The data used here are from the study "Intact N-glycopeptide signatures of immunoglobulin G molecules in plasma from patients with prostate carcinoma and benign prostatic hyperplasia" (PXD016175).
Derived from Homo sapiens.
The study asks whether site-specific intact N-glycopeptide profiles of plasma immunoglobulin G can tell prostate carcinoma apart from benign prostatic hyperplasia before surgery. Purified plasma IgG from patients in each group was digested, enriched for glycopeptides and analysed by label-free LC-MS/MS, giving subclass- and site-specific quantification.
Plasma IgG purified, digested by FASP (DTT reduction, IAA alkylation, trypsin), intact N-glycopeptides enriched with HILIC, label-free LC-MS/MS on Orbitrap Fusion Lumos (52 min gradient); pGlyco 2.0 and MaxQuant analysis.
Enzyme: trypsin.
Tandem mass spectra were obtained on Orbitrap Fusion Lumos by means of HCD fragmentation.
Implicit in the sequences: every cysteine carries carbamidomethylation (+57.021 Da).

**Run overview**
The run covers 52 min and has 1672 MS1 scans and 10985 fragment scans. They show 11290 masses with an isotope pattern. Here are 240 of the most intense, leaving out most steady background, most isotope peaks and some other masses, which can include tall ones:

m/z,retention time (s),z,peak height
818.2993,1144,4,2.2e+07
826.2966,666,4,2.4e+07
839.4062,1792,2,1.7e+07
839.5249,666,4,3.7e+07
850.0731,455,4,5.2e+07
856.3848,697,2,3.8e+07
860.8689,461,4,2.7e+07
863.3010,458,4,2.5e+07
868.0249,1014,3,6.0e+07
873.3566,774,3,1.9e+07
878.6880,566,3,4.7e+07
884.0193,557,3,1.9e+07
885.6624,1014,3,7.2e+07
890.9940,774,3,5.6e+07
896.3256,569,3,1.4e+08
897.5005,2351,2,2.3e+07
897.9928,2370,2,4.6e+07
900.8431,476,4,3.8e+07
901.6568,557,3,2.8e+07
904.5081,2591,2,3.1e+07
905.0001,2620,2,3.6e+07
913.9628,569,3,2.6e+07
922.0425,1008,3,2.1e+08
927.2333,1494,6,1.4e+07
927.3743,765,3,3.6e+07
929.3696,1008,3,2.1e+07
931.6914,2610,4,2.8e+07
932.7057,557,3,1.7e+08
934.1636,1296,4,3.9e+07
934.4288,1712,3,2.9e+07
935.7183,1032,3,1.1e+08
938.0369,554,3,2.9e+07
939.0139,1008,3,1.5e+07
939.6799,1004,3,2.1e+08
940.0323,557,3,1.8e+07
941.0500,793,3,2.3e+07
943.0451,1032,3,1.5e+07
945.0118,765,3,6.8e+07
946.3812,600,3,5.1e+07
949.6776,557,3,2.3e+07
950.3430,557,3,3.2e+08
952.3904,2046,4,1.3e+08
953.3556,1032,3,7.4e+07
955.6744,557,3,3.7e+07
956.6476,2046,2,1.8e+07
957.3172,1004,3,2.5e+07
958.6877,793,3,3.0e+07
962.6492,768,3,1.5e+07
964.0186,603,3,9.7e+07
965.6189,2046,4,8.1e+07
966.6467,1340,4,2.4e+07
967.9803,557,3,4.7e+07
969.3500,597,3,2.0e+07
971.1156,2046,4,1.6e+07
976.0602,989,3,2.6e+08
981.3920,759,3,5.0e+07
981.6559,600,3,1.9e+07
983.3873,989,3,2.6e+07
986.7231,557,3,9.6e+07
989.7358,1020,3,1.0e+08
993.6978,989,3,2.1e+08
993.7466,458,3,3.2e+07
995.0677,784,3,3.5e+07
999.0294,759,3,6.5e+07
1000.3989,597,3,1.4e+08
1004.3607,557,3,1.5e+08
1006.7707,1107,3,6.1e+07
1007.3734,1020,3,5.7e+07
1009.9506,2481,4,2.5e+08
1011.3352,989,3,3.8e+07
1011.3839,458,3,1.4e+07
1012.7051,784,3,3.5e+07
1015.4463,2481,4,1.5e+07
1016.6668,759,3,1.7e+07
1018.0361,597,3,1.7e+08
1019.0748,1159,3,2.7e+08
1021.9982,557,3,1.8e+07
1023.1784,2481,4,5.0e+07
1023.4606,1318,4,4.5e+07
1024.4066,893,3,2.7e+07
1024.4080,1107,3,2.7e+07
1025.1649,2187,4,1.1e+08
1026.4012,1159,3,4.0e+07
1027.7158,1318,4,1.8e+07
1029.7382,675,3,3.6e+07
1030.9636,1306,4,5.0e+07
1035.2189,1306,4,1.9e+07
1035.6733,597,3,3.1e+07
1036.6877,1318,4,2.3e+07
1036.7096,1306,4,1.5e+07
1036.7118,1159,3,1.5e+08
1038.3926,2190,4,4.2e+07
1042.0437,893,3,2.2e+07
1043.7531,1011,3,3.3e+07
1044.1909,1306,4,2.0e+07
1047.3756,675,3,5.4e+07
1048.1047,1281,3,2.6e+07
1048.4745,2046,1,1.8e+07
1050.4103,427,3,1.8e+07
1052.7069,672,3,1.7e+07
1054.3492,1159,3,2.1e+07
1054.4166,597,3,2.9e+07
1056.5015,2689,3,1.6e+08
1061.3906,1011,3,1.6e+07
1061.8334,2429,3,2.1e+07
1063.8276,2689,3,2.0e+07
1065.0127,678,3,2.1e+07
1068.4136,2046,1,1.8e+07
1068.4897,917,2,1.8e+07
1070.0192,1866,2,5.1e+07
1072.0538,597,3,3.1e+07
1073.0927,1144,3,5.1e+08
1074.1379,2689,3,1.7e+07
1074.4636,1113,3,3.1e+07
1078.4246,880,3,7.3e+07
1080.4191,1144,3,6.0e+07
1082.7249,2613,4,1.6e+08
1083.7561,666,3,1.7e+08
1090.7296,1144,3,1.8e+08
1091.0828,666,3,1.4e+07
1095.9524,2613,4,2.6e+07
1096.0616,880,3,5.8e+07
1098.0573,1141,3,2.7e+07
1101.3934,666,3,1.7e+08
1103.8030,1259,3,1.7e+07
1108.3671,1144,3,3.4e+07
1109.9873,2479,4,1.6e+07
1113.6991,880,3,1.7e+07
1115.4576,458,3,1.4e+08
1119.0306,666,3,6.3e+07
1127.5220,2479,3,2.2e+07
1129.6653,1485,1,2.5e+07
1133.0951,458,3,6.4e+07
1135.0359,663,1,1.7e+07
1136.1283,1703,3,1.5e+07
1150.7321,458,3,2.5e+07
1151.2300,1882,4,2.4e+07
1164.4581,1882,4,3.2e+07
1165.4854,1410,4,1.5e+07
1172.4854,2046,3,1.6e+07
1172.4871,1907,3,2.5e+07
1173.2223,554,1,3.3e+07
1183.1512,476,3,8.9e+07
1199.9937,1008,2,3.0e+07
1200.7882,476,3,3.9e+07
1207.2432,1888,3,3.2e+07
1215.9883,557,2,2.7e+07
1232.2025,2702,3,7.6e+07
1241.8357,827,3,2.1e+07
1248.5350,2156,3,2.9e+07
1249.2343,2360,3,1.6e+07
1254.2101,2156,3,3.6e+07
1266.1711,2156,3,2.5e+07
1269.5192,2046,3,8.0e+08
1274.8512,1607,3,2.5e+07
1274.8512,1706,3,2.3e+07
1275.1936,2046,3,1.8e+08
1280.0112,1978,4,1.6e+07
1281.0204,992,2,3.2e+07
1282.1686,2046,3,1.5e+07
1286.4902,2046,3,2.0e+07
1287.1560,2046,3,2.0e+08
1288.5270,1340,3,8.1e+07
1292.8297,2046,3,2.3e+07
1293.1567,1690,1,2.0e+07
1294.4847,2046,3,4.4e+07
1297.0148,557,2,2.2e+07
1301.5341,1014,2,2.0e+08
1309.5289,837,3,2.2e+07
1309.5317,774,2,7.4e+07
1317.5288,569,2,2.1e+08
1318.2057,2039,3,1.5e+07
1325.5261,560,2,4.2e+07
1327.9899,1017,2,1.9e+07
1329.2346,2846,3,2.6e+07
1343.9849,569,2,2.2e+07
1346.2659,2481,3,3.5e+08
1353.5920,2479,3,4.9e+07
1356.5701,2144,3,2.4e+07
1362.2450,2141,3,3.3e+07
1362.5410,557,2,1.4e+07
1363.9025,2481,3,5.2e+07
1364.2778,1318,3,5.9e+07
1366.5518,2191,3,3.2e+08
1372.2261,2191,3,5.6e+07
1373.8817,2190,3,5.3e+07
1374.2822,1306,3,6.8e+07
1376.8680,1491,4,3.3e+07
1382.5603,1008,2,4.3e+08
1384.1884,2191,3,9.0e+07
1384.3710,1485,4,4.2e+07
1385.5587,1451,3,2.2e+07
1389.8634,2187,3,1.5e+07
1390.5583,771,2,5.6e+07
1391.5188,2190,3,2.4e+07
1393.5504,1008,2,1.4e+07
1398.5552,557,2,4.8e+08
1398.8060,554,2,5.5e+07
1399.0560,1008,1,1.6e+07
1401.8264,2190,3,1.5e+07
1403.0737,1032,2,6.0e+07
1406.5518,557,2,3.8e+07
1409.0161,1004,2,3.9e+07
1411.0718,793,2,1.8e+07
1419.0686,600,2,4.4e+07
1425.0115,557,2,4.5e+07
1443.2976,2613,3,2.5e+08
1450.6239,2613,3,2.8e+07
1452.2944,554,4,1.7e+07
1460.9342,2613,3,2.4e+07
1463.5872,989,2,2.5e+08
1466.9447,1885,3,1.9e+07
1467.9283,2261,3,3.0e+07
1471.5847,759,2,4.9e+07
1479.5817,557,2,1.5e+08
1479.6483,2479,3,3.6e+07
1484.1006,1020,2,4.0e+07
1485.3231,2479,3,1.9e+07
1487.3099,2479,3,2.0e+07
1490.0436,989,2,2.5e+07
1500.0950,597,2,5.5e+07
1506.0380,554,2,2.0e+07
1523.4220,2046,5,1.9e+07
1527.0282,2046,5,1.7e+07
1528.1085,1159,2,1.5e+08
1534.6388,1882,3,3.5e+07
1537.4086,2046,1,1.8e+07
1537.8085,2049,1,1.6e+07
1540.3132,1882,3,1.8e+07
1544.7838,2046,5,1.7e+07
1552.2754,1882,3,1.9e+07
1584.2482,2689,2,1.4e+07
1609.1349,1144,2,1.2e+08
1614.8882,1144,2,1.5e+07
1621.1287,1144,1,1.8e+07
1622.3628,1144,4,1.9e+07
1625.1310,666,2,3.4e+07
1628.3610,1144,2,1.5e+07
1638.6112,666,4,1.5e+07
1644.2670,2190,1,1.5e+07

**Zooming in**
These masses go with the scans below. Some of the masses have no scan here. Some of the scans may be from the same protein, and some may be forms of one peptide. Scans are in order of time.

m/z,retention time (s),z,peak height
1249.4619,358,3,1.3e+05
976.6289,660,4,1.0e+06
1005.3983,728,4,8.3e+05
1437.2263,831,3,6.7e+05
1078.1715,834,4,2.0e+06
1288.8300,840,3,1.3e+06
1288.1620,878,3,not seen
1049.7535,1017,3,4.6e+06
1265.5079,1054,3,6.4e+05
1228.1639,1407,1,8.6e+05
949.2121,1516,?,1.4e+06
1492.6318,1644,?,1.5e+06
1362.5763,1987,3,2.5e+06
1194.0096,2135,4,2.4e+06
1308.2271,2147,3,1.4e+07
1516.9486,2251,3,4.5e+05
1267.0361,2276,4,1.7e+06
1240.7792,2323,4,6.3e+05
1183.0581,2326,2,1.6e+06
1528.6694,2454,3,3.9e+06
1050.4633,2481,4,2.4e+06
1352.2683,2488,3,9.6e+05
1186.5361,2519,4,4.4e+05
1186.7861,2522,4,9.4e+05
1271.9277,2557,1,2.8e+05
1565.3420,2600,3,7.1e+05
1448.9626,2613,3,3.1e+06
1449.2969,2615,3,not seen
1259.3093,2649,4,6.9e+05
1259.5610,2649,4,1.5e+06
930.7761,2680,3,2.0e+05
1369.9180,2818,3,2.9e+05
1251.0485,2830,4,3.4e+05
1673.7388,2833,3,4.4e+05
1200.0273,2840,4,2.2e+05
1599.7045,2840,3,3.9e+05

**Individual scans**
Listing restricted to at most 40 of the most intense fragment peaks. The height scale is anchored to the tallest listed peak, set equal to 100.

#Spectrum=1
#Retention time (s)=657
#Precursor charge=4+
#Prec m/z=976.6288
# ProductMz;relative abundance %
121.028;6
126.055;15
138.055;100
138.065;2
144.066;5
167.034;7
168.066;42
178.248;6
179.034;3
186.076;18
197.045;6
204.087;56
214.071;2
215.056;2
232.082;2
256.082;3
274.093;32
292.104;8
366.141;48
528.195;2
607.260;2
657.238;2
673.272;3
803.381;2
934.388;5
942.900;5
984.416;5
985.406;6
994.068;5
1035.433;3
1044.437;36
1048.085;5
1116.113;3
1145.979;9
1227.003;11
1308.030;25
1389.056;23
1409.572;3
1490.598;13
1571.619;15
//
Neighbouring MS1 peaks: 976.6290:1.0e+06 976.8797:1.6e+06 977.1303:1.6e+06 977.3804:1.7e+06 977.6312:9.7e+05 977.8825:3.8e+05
Best match: unknown

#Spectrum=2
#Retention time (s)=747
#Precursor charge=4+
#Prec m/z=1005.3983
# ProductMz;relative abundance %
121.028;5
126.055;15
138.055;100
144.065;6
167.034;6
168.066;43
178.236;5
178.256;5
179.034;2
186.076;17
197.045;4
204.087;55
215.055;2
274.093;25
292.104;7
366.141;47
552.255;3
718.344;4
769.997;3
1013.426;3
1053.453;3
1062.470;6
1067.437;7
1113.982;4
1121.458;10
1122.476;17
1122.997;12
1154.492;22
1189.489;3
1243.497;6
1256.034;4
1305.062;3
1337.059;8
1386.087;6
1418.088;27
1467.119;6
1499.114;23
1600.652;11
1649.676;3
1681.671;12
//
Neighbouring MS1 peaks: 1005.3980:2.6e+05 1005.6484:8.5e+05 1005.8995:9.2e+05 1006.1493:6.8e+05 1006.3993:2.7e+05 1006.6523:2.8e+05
Best match: no confident match

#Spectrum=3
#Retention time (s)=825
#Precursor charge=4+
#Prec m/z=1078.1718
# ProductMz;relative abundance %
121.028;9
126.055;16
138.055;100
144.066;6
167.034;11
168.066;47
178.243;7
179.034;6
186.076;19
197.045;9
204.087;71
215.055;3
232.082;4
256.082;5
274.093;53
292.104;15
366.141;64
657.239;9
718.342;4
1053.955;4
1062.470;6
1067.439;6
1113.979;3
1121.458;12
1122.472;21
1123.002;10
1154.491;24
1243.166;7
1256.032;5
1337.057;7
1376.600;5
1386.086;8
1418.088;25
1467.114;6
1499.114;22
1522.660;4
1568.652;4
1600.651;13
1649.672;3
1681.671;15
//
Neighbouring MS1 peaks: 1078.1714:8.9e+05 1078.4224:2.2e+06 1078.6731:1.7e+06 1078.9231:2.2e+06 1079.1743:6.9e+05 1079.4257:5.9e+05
Best match: unassigned

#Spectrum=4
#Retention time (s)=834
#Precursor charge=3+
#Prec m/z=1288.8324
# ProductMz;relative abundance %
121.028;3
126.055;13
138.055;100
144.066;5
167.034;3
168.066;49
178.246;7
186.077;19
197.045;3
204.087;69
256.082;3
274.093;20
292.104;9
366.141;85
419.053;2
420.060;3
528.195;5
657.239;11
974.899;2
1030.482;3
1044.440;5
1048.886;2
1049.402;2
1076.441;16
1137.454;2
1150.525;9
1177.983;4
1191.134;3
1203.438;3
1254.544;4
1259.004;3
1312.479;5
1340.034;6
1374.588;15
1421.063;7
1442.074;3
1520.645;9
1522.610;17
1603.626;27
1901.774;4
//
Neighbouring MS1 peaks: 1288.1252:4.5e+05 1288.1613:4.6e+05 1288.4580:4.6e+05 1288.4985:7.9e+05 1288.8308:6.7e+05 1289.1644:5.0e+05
Best match: unknown

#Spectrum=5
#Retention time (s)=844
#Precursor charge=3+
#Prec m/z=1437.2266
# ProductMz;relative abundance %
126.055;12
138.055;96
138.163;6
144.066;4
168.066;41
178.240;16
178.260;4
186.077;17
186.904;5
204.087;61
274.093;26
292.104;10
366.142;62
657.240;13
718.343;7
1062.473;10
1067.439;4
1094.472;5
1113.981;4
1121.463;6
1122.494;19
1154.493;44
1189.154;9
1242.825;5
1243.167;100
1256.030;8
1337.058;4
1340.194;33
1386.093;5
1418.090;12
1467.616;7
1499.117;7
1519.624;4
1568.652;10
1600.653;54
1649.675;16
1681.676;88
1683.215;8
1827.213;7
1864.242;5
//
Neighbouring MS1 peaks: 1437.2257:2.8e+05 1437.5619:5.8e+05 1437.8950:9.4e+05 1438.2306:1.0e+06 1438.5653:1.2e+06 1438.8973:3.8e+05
Best match: unassigned

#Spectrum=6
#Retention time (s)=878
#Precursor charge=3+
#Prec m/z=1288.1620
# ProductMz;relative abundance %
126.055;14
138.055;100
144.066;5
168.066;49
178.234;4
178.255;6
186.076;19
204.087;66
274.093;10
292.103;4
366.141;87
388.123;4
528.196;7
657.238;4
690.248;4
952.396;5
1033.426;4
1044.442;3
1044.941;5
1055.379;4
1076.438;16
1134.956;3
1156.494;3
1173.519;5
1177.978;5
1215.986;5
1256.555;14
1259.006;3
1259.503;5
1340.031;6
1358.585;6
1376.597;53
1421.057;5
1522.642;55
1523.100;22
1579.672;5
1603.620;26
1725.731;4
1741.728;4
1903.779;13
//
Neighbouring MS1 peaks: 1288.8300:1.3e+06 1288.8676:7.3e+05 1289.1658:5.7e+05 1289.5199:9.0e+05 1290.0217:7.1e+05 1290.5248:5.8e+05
Best match: not identified

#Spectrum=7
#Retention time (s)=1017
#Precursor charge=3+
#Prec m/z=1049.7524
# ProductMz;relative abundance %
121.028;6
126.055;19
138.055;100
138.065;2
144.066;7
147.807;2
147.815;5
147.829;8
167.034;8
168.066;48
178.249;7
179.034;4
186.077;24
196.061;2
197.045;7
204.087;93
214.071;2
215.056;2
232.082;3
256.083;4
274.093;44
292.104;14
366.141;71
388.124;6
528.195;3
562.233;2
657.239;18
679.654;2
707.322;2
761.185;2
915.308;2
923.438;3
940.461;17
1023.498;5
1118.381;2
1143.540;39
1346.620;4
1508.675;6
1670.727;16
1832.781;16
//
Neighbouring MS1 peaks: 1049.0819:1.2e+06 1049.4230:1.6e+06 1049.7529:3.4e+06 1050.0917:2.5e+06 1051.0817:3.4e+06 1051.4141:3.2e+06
Best match: no confident match

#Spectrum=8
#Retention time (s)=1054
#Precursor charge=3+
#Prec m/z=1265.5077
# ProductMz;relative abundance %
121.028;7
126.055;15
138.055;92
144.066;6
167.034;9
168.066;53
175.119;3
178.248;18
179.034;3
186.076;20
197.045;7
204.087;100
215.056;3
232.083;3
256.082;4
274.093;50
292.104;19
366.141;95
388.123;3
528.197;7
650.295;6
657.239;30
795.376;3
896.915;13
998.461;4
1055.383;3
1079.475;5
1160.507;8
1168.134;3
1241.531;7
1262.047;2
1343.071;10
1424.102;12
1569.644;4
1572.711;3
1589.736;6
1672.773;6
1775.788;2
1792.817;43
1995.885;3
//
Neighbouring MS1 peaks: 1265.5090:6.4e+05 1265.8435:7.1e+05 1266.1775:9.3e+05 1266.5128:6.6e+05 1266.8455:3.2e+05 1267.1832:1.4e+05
Best match: unidentified

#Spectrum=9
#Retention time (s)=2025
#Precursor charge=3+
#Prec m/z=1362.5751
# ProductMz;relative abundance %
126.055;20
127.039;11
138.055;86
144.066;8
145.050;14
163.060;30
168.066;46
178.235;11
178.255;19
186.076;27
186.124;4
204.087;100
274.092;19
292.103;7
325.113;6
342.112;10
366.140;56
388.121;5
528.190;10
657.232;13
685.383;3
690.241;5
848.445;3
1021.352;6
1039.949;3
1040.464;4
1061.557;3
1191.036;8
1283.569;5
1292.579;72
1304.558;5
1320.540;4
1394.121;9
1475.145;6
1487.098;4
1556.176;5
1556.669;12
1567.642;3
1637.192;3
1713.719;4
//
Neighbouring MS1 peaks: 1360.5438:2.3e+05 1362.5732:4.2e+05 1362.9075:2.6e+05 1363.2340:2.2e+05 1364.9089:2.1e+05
Best match: STGKPTLYNVSLVM(ox)SDTAGTCY carrying about 1705 Da of N-glycan of unsettled composition
Probability: 90%
Annotation:
- 204.09: ox HexNAc
- 138.06: ox HexNAc fragment
- 1292.58: Y1^2+
- 366.14: ox HexHexNAc
- 168.07: ox HexNAc-2H2O
- 186.08: ox HexNAc-H2O
- 1556.67: Y4^2+ isotope
- 342.11: y2
- 528.19: ox Hex2HexNAc
- 1394.12: Y2^2+
- 144.07: ox HexNAc fragment
- 1191.04: Y0^2+
- 1021.35: y9
- 1475.15: Y3^2+
- 1556.18: Y4^2+
- 186.12: GK internal
- 1320.54: y12
- 848.45: b8
- 1061.56: b10
- 1637.19: Y5^2+
- 685.38: b7

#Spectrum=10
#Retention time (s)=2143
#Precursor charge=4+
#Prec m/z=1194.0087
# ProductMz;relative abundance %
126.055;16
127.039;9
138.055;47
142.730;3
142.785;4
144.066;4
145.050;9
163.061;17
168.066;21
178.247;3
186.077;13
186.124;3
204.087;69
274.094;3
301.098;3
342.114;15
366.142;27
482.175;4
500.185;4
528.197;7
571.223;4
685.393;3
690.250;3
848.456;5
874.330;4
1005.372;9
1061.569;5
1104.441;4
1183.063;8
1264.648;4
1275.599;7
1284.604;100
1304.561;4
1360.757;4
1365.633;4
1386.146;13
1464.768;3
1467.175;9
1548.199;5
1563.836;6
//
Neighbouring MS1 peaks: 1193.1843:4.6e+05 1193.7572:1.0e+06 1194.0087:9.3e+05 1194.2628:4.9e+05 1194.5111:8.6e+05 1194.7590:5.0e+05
Best match: STGKPTLYNVSLVMSDTAGTCY carrying about 2408 Da of N-glycan of unsettled composition
Probability: 90%
Annotation:
- 1284.60: Y1^2+
- 204.09: ox HexNAc
- 138.06: ox HexNAc fragment
- 366.14: ox HexHexNAc
- 168.07: ox HexNAc-2H2O
- 342.11: y2
- 186.08: ox HexNAc-H2O
- 1386.15: Y2^2+
- 1467.18: Y3^2+
- 1005.37: y9
- 1183.06: Y0^2+
- 528.20: ox Hex2HexNAc
- 848.46: b8
- 1061.57: b10
- 1548.20: Y4^2+
- 1104.44: y10
- 874.33: y8
- 144.07: ox HexNAc fragment
- 571.22: y5
- 482.18: y4-H2O
- 500.19: y4
- 1360.76: b13
- 1304.56: y12
- 685.39: b7
- 274.09: ox NeuAc-H2O
- 186.12: GK internal

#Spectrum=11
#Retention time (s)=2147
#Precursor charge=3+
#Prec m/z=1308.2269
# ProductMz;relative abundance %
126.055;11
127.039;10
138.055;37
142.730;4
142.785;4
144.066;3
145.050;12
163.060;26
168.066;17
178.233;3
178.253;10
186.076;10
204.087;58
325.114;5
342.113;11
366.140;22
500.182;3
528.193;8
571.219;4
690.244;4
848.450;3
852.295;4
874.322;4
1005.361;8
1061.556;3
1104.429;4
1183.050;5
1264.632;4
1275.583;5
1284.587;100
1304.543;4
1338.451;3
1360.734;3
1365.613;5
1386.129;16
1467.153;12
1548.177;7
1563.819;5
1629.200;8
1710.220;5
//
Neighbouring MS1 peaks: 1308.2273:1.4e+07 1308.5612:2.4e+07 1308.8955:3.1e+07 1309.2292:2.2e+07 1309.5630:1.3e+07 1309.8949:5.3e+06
Best match: no reliable match

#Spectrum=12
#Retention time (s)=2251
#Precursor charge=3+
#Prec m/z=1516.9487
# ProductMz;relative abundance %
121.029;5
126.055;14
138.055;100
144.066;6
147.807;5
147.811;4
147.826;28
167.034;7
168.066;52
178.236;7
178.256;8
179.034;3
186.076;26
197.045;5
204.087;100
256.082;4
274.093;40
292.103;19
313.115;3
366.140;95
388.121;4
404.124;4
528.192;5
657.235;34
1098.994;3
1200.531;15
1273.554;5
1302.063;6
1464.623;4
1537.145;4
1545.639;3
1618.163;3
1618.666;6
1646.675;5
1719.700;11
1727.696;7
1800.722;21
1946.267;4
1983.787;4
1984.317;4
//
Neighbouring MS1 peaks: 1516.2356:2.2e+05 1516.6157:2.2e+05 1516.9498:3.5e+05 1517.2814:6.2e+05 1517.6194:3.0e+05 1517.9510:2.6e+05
Best match: unidentified

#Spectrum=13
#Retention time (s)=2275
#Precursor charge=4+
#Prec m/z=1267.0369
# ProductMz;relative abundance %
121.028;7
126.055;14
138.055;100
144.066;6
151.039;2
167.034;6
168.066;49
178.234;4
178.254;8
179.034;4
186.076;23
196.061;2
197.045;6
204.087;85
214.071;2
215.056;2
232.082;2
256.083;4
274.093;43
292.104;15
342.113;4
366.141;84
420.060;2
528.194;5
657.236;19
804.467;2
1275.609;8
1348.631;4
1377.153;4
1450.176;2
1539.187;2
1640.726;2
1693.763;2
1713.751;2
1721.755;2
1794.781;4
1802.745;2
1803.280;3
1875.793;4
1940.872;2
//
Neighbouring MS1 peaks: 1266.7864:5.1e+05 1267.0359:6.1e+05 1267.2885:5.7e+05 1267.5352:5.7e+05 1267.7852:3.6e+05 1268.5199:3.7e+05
Best match: none found

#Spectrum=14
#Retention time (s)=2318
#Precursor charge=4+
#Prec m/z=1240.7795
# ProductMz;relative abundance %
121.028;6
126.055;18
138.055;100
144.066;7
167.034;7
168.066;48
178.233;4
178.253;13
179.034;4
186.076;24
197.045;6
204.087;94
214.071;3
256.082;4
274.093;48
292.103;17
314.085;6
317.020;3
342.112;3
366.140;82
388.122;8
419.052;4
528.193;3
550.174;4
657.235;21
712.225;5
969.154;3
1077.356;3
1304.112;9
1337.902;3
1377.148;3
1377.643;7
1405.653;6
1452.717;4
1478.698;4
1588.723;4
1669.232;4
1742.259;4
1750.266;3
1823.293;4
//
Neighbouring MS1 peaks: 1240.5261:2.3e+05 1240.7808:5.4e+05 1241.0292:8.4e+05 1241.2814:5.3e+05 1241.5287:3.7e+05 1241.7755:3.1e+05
Best match: not identified

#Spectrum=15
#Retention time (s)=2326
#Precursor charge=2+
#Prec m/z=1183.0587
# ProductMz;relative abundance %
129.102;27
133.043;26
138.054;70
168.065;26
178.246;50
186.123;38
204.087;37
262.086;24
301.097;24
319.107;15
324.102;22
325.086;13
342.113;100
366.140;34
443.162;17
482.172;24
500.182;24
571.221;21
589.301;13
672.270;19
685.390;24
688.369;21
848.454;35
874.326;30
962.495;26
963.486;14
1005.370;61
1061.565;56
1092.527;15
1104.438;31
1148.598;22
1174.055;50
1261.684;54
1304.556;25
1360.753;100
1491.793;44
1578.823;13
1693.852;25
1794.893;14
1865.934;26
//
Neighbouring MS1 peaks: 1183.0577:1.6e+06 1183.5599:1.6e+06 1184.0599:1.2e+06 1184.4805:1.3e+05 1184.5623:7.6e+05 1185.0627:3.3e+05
Best match: STGKPTLYNVSLVMSDTAGTCY
Probability: 99%
Annotation:
- 342.11: y2
- 1360.75: b13
- 1005.37: y9
- 1061.57: b10
- 1261.68: b12
- 1174.06: prec-H2O^2+
- 1491.79: b14
- 186.12: GK internal
- 848.45: b8
- 1104.44: y10
- 874.33: y8
- 1865.93: b18
- 133.04: immonium C(cam)
- 962.50: b9
- 1304.56: y12
- 1693.85: b16
- 482.17: y4-H2O
- 685.39: b7
- 262.09: TC internal
- 500.18: y4
- 301.10: GTC-H2O internal
- 1148.60: b11
- 324.10: y2-H2O
- 571.22: y5
- 688.37: PTLYNV internal
- 672.27: y6
- 443.16: y3
- 1092.53: b21^2+
- 319.11: GTC internal
- 1794.89: b17
- 589.30: PTLYN internal
- 1578.82: b15

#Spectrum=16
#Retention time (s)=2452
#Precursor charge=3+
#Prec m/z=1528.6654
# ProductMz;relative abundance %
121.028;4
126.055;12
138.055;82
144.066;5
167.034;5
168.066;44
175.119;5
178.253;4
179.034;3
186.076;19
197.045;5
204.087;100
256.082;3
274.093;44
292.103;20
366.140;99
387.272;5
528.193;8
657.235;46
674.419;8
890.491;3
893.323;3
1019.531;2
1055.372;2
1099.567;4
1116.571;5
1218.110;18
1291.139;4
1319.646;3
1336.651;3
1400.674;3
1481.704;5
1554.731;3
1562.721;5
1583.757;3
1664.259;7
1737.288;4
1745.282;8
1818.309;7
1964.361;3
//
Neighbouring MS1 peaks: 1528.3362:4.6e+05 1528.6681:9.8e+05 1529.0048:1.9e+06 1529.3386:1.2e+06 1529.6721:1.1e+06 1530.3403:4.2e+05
Best match: LDAPTNLQFVN(HexNAc4Hex5Fuc1NeuAc2)ETDSTVLVR picked at isotope +1
Probability: 90%
Annotation:
- 204.09: ox HexNAc
- 366.14: ox HexHexNAc
- 138.06: ox HexNAc fragment
- 657.24: ox HexHexNAcNeuAc
- 168.07: ox HexNAc-2H2O
- 274.09: ox NeuAc-H2O
- 292.10: ox NeuAc
- 186.08: ox HexNAc-H2O
- 1218.11: Y1^2+
- 674.42: y6
- 528.19: ox Hex2HexNAc
- 144.07: ox HexNAc fragment
- 1116.57: y10-NH3
- 387.27: y3
- 1481.70: Y4^2+
- 175.12: y1
- 1562.72: Y5^2+
- 1291.14: Y1+Fuc^2+
- 1099.57: b10
- 890.49: y8
- 1319.65: Y2^2+
- 1400.67: Y3^2+
- 1019.53: y9

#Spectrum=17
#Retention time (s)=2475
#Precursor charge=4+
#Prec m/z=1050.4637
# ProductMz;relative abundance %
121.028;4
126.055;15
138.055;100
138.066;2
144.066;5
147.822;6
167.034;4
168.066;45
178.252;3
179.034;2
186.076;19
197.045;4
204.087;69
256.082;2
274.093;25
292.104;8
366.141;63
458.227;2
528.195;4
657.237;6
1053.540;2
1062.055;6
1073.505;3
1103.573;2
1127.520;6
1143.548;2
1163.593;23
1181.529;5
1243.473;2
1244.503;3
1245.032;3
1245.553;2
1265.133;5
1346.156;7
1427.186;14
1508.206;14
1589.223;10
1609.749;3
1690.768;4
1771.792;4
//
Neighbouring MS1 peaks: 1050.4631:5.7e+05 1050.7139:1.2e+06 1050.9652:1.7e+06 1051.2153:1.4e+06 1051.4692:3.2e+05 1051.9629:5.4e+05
Best match: no confident match

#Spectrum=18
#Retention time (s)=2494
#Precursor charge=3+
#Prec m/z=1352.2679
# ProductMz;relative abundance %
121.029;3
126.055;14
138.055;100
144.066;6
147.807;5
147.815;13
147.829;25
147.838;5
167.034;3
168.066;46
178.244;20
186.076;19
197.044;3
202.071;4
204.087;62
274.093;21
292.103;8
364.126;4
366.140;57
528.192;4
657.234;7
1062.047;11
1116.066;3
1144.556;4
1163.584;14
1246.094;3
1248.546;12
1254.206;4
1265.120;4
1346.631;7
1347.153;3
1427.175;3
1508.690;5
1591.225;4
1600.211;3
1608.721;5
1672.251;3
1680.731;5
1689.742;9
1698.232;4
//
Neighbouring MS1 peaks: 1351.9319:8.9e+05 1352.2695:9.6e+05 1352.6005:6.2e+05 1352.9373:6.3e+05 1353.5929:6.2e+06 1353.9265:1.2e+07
Best match: no reliable match

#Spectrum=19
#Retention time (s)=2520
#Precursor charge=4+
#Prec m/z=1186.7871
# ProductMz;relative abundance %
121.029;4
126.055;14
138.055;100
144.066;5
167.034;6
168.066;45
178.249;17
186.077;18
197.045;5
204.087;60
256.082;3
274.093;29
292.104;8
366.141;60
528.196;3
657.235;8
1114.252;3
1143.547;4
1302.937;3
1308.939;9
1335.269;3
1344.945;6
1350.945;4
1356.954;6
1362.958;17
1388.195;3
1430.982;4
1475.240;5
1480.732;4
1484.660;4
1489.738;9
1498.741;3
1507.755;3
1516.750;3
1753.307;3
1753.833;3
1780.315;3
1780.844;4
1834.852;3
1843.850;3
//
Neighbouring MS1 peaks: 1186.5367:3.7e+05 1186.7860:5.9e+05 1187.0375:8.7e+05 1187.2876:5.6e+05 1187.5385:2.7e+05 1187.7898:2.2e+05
Best match: unknown

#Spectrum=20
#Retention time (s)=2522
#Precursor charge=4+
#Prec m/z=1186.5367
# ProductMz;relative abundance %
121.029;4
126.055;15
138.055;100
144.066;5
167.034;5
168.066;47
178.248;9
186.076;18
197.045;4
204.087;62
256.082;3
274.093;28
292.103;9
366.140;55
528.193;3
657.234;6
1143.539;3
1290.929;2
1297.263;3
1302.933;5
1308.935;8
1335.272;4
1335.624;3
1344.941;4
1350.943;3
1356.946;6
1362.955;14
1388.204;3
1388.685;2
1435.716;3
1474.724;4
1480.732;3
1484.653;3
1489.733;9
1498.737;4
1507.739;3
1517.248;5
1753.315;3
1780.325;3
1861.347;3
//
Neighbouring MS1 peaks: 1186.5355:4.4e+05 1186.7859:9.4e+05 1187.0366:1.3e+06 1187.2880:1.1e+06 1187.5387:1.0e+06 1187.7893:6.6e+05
Best match: no confident match

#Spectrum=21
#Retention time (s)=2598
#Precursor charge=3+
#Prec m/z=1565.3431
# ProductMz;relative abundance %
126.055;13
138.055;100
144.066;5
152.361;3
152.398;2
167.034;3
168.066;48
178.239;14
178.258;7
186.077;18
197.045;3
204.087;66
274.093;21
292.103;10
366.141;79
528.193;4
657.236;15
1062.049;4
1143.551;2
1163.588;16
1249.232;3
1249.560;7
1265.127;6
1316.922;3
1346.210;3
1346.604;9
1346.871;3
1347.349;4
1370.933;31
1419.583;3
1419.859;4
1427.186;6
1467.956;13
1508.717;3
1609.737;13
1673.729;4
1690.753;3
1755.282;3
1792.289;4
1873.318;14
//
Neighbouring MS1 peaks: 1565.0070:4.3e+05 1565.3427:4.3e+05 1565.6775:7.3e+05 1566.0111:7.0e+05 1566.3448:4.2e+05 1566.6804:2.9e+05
Best match: no confident match

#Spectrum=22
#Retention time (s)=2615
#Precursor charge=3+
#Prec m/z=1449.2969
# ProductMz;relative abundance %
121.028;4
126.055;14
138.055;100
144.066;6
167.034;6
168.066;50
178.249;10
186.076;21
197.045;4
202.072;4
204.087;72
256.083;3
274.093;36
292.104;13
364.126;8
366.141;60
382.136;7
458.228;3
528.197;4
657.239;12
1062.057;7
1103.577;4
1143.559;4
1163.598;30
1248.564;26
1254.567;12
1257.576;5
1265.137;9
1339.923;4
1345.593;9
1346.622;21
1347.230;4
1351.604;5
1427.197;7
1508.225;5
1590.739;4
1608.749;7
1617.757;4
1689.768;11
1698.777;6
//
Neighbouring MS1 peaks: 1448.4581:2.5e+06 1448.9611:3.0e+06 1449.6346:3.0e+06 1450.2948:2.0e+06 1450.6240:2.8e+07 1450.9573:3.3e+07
Best match: no reliable match

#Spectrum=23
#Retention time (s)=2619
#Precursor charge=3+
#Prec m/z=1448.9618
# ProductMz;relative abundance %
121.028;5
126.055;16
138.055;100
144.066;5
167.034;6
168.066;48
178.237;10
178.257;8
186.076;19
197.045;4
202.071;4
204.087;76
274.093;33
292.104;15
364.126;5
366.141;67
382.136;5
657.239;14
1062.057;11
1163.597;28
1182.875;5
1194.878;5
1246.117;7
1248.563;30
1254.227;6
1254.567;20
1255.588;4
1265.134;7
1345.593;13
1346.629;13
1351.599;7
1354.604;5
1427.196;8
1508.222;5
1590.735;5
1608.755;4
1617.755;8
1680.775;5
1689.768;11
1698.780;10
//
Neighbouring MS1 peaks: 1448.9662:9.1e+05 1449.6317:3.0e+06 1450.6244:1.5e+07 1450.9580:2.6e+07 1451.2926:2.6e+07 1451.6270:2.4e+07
Best match: no confident match

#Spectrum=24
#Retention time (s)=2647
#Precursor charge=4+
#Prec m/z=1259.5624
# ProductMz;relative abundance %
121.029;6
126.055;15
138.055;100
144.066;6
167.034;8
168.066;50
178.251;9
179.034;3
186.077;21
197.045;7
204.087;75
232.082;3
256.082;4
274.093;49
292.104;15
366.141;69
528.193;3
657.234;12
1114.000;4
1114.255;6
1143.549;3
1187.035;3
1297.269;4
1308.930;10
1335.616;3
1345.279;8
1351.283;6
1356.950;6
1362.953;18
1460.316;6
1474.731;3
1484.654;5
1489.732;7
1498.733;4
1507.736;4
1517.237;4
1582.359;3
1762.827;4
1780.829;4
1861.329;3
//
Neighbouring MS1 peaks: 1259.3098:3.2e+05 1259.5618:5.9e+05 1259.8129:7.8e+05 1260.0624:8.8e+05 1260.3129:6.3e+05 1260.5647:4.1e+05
Best match: not identified

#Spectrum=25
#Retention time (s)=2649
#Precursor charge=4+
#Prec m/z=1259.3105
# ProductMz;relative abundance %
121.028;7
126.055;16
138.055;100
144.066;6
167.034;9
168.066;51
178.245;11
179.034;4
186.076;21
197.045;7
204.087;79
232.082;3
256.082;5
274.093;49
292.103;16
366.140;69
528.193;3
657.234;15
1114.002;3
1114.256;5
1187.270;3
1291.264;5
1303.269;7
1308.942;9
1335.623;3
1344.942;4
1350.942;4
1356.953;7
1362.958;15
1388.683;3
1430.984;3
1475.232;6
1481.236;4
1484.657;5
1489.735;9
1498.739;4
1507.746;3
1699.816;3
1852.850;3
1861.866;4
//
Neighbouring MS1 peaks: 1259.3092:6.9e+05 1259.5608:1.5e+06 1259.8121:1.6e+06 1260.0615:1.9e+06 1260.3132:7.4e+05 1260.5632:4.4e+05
Best match: unidentified

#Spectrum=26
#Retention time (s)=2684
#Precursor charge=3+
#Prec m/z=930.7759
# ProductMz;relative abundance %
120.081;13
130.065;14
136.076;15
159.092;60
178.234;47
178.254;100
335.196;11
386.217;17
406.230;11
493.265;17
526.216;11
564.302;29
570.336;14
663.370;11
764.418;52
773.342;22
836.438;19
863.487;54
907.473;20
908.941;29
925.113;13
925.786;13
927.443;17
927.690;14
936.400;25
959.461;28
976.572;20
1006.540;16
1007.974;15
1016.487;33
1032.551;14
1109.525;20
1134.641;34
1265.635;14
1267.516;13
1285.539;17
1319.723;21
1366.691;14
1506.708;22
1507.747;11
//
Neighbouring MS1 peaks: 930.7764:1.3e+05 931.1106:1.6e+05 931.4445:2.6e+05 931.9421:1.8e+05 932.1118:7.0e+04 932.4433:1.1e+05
Best match: VSEEEWNTGQTYTCVVAHEALPNR
Probability: 90%
Annotation:
- 159.09: immonium W
- 907.47: y8
- 836.44: y7
- 386.22: y3
- 1006.54: y9
- 136.08: immonium Y
- 1265.64: y11
- 1366.69: y12
- 570.34: y5

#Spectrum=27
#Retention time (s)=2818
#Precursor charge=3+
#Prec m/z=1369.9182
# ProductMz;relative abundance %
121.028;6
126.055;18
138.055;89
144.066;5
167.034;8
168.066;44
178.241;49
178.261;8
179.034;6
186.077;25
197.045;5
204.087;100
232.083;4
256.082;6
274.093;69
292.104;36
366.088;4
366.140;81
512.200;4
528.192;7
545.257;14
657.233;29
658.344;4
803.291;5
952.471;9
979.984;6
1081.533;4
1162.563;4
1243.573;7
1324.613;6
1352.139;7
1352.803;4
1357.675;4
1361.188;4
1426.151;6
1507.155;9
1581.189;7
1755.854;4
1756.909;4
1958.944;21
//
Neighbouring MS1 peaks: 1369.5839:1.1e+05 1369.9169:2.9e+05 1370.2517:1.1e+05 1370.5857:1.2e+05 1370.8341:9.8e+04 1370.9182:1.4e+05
Best match: YLGN(HexNAc4Hex5Fuc1NeuAc2)ATAIFFLPDEGK picked at isotope +1
Probability: 90%
Annotation:
- 204.09: ox HexNAc
- 138.06: ox HexNAc fragment
- 366.14: ox HexHexNAc
- 274.09: ox NeuAc-H2O
- 168.07: ox HexNAc-2H2O
- 292.10: ox NeuAc
- 657.23: ox HexHexNAcNeuAc
- 186.08: ox HexNAc-H2O
- 1958.94: Y1
- 545.26: y5
- 952.47: y8
- 1243.57: Y4^2+
- 528.19: ox Hex2HexNAc
- 979.98: Y1^2+
- 1324.61: Y5^2+
- 144.07: ox HexNAc fragment
- 1081.53: b10-NH3
- 658.34: y6
- 1162.56: Y3^2+
- 512.20: ox HexHexNAcFuc

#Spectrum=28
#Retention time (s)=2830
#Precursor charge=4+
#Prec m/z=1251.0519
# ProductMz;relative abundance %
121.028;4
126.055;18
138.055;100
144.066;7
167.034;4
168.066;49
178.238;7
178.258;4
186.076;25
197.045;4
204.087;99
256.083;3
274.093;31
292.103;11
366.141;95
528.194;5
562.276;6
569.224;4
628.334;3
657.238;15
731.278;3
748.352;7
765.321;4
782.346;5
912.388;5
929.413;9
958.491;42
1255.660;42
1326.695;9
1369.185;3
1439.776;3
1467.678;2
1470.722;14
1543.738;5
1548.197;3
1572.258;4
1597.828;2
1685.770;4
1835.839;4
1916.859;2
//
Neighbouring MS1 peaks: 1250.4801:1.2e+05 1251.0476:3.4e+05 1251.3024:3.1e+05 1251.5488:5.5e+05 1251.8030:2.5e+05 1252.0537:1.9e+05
Best match: NPNNDQVFPN(HexNAc5Hex5Fuc1NeuAc1)GTLAPSIPIWGGSWR picked at isotope +1
Probability: 90%
Annotation:
- 138.06: ox HexNAc fragment
- 204.09: ox HexNAc
- 366.14: ox HexHexNAc
- 168.07: ox HexNAc-2H2O
- 958.49: y8
- 1255.66: y11
- 274.09: ox NeuAc-H2O
- 186.08: ox HexNAc-H2O
- 657.24: ox HexHexNAcNeuAc
- 1470.72: Y1^2+
- 292.10: ox NeuAc
- 1326.70: y12
- 929.41: b8
- 748.35: y6
- 144.07: ox HexNAc fragment
- 562.28: y5
- 528.19: ox Hex2HexNAc
- 782.35: b7
- 912.39: b8-NH3
- 1543.74: Y1+Fuc^2+
- 1572.26: Y2^2+
- 765.32: b7-NH3
- 628.33: y11^2+
- 1369.19: Y0^2+
- 1439.78: y13

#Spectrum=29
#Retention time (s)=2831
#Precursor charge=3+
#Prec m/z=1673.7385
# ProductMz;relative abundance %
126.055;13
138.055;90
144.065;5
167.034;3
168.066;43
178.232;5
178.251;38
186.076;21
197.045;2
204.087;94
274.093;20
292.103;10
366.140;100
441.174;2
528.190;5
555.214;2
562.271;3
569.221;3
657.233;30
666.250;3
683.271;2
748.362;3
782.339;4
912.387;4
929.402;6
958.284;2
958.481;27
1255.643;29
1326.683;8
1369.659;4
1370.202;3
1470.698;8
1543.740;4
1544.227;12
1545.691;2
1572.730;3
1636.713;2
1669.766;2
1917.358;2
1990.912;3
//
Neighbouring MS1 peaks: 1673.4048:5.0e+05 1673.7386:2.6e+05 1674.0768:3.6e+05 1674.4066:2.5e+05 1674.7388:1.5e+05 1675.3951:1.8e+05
Best match: NPNNDQVFPNGTLAPSIPIWGGSWR carrying about 2280 Da of N-glycan of unsettled composition, taking the precursor as the M+2 isotope peak
Probability: 90%
Annotation:
- 366.14: ox HexHexNAc
- 204.09: ox HexNAc
- 138.06: ox HexNAc fragment
- 168.07: ox HexNAc-2H2O
- 1255.64: y11
- 958.48: y8
- 186.08: ox HexNAc-H2O
- 1470.70: Y1^2+
- 1326.68: y12
- 929.40: b8
- 528.19: ox Hex2HexNAc
- 144.07: ox HexNAc fragment
- 1543.74: Y1+Fuc^2+
- 912.39: b8-NH3
- 782.34: b7
- 562.27: y5
- 666.25: b6-NH3
- 748.36: y6
- 683.27: b6
- 441.17: PNND internal
- 555.21: b5

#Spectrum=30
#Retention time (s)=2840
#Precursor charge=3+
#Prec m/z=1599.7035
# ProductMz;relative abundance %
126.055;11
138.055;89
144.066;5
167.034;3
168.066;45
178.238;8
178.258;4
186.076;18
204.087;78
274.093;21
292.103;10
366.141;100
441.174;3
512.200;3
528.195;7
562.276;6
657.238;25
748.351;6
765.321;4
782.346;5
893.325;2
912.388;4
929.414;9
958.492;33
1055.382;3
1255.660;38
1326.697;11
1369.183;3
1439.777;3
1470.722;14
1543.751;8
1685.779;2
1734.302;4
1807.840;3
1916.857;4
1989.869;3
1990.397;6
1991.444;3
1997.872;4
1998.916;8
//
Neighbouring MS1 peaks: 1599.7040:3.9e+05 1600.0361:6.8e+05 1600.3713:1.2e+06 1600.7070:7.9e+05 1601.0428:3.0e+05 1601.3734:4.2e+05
Best match: NPNNDQVFPN(HexNAc4Hex5Fuc1NeuAc1)GTLAPSIPIWGGSWR
Probability: 90%
Annotation:
- 366.14: ox HexHexNAc
- 138.06: ox HexNAc fragment
- 204.09: ox HexNAc
- 168.07: ox HexNAc-2H2O
- 1255.66: y11
- 958.49: y8
- 657.24: ox HexHexNAcNeuAc
- 274.09: ox NeuAc-H2O
- 186.08: ox HexNAc-H2O
- 1470.72: Y1^2+
- 1326.70: y12
- 292.10: ox NeuAc
- 929.41: b8
- 1543.75: Y1+Fuc^2+
- 528.20: ox Hex2HexNAc
- 562.28: y5
- 748.35: y6
- 782.35: b7
- 144.07: ox HexNAc fragment
- 912.39: b8-NH3
- 765.32: b7-NH3
- 1734.30: Y4^2+
- 1439.78: y13
- 441.17: PNND internal
- 512.20: ox HexHexNAcFuc
- 1369.18: Y0^2+

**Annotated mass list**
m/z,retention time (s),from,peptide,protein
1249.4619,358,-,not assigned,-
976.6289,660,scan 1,not assigned,-
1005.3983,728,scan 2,not assigned,-
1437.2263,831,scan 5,not assigned,-
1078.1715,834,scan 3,not assigned,-
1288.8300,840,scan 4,not assigned,-
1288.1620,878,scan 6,not assigned,-
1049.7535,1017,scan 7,not assigned,-
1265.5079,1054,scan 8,not assigned,-
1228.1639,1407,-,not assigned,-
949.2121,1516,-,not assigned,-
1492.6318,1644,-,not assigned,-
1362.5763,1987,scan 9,"STGKPTLYNVSLVM(ox)SDTAGTCY with an N-glycan of about 1705 Da, composition not settled",Immunoglobulin mu heavy chain (P0DOX6)
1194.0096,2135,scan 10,STGKPTLYNVSLVMSDTAGTCY carrying about 2408 Da of N-glycan of unsettled composition,Immunoglobulin mu heavy chain (P0DOX6)
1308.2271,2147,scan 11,not assigned,-
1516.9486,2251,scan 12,not assigned,-
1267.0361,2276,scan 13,not assigned,-
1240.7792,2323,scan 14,not assigned,-
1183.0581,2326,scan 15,STGKPTLYNVSLVMSDTAGTCY,Immunoglobulin mu heavy chain (P0DOX6)
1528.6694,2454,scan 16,LDAPTNLQFVN(HexNAc4Hex5Fuc1NeuAc2)ETDSTVLVR picked at isotope +1,FN1
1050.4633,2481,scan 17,not assigned,-
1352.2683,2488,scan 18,not assigned,-
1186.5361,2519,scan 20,not assigned,-
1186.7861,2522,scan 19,not assigned,-
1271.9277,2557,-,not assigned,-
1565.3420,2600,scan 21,not assigned,-
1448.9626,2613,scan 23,not assigned,-
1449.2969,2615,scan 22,not assigned,-
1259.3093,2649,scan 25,not assigned,-
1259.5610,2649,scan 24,not assigned,-
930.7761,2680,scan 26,VSEEEWNTGQTYTCVVAHEALPNR,Immunoglobulin mu heavy chain (P0DOX6)
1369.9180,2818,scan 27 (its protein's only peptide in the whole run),YLGN(HexNAc4Hex5Fuc1NeuAc2)ATAIFFLPDEGK picked at isotope +1,SERPINA1 (rests on one peptide)
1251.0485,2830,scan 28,NPNNDQVFPN(HexNAc5Hex5Fuc1NeuAc1)GTLAPSIPIWGGSWR picked at isotope +1,FCGBP
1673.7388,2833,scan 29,"NPNNDQVFPNGTLAPSIPIWGGSWR carrying about 2280 Da of N-glycan of unsettled composition, taking the precursor as the M+2 isotope peak",FCGBP
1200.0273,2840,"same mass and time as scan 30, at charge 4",NPNNDQVFPN(HexNAc4Hex5Fuc1NeuAc1)GTLAPSIPIWGGSWR,FCGBP
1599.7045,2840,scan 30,NPNNDQVFPN(HexNAc4Hex5Fuc1NeuAc1)GTLAPSIPIWGGSWR,FCGBP

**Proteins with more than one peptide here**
- Scans 9, 10, 15 and 26: 2 peptides of Immunoglobulin mu heavy chain (P0DOX6). These scans cover residues 523-546 and 555-576 of its 576 residues.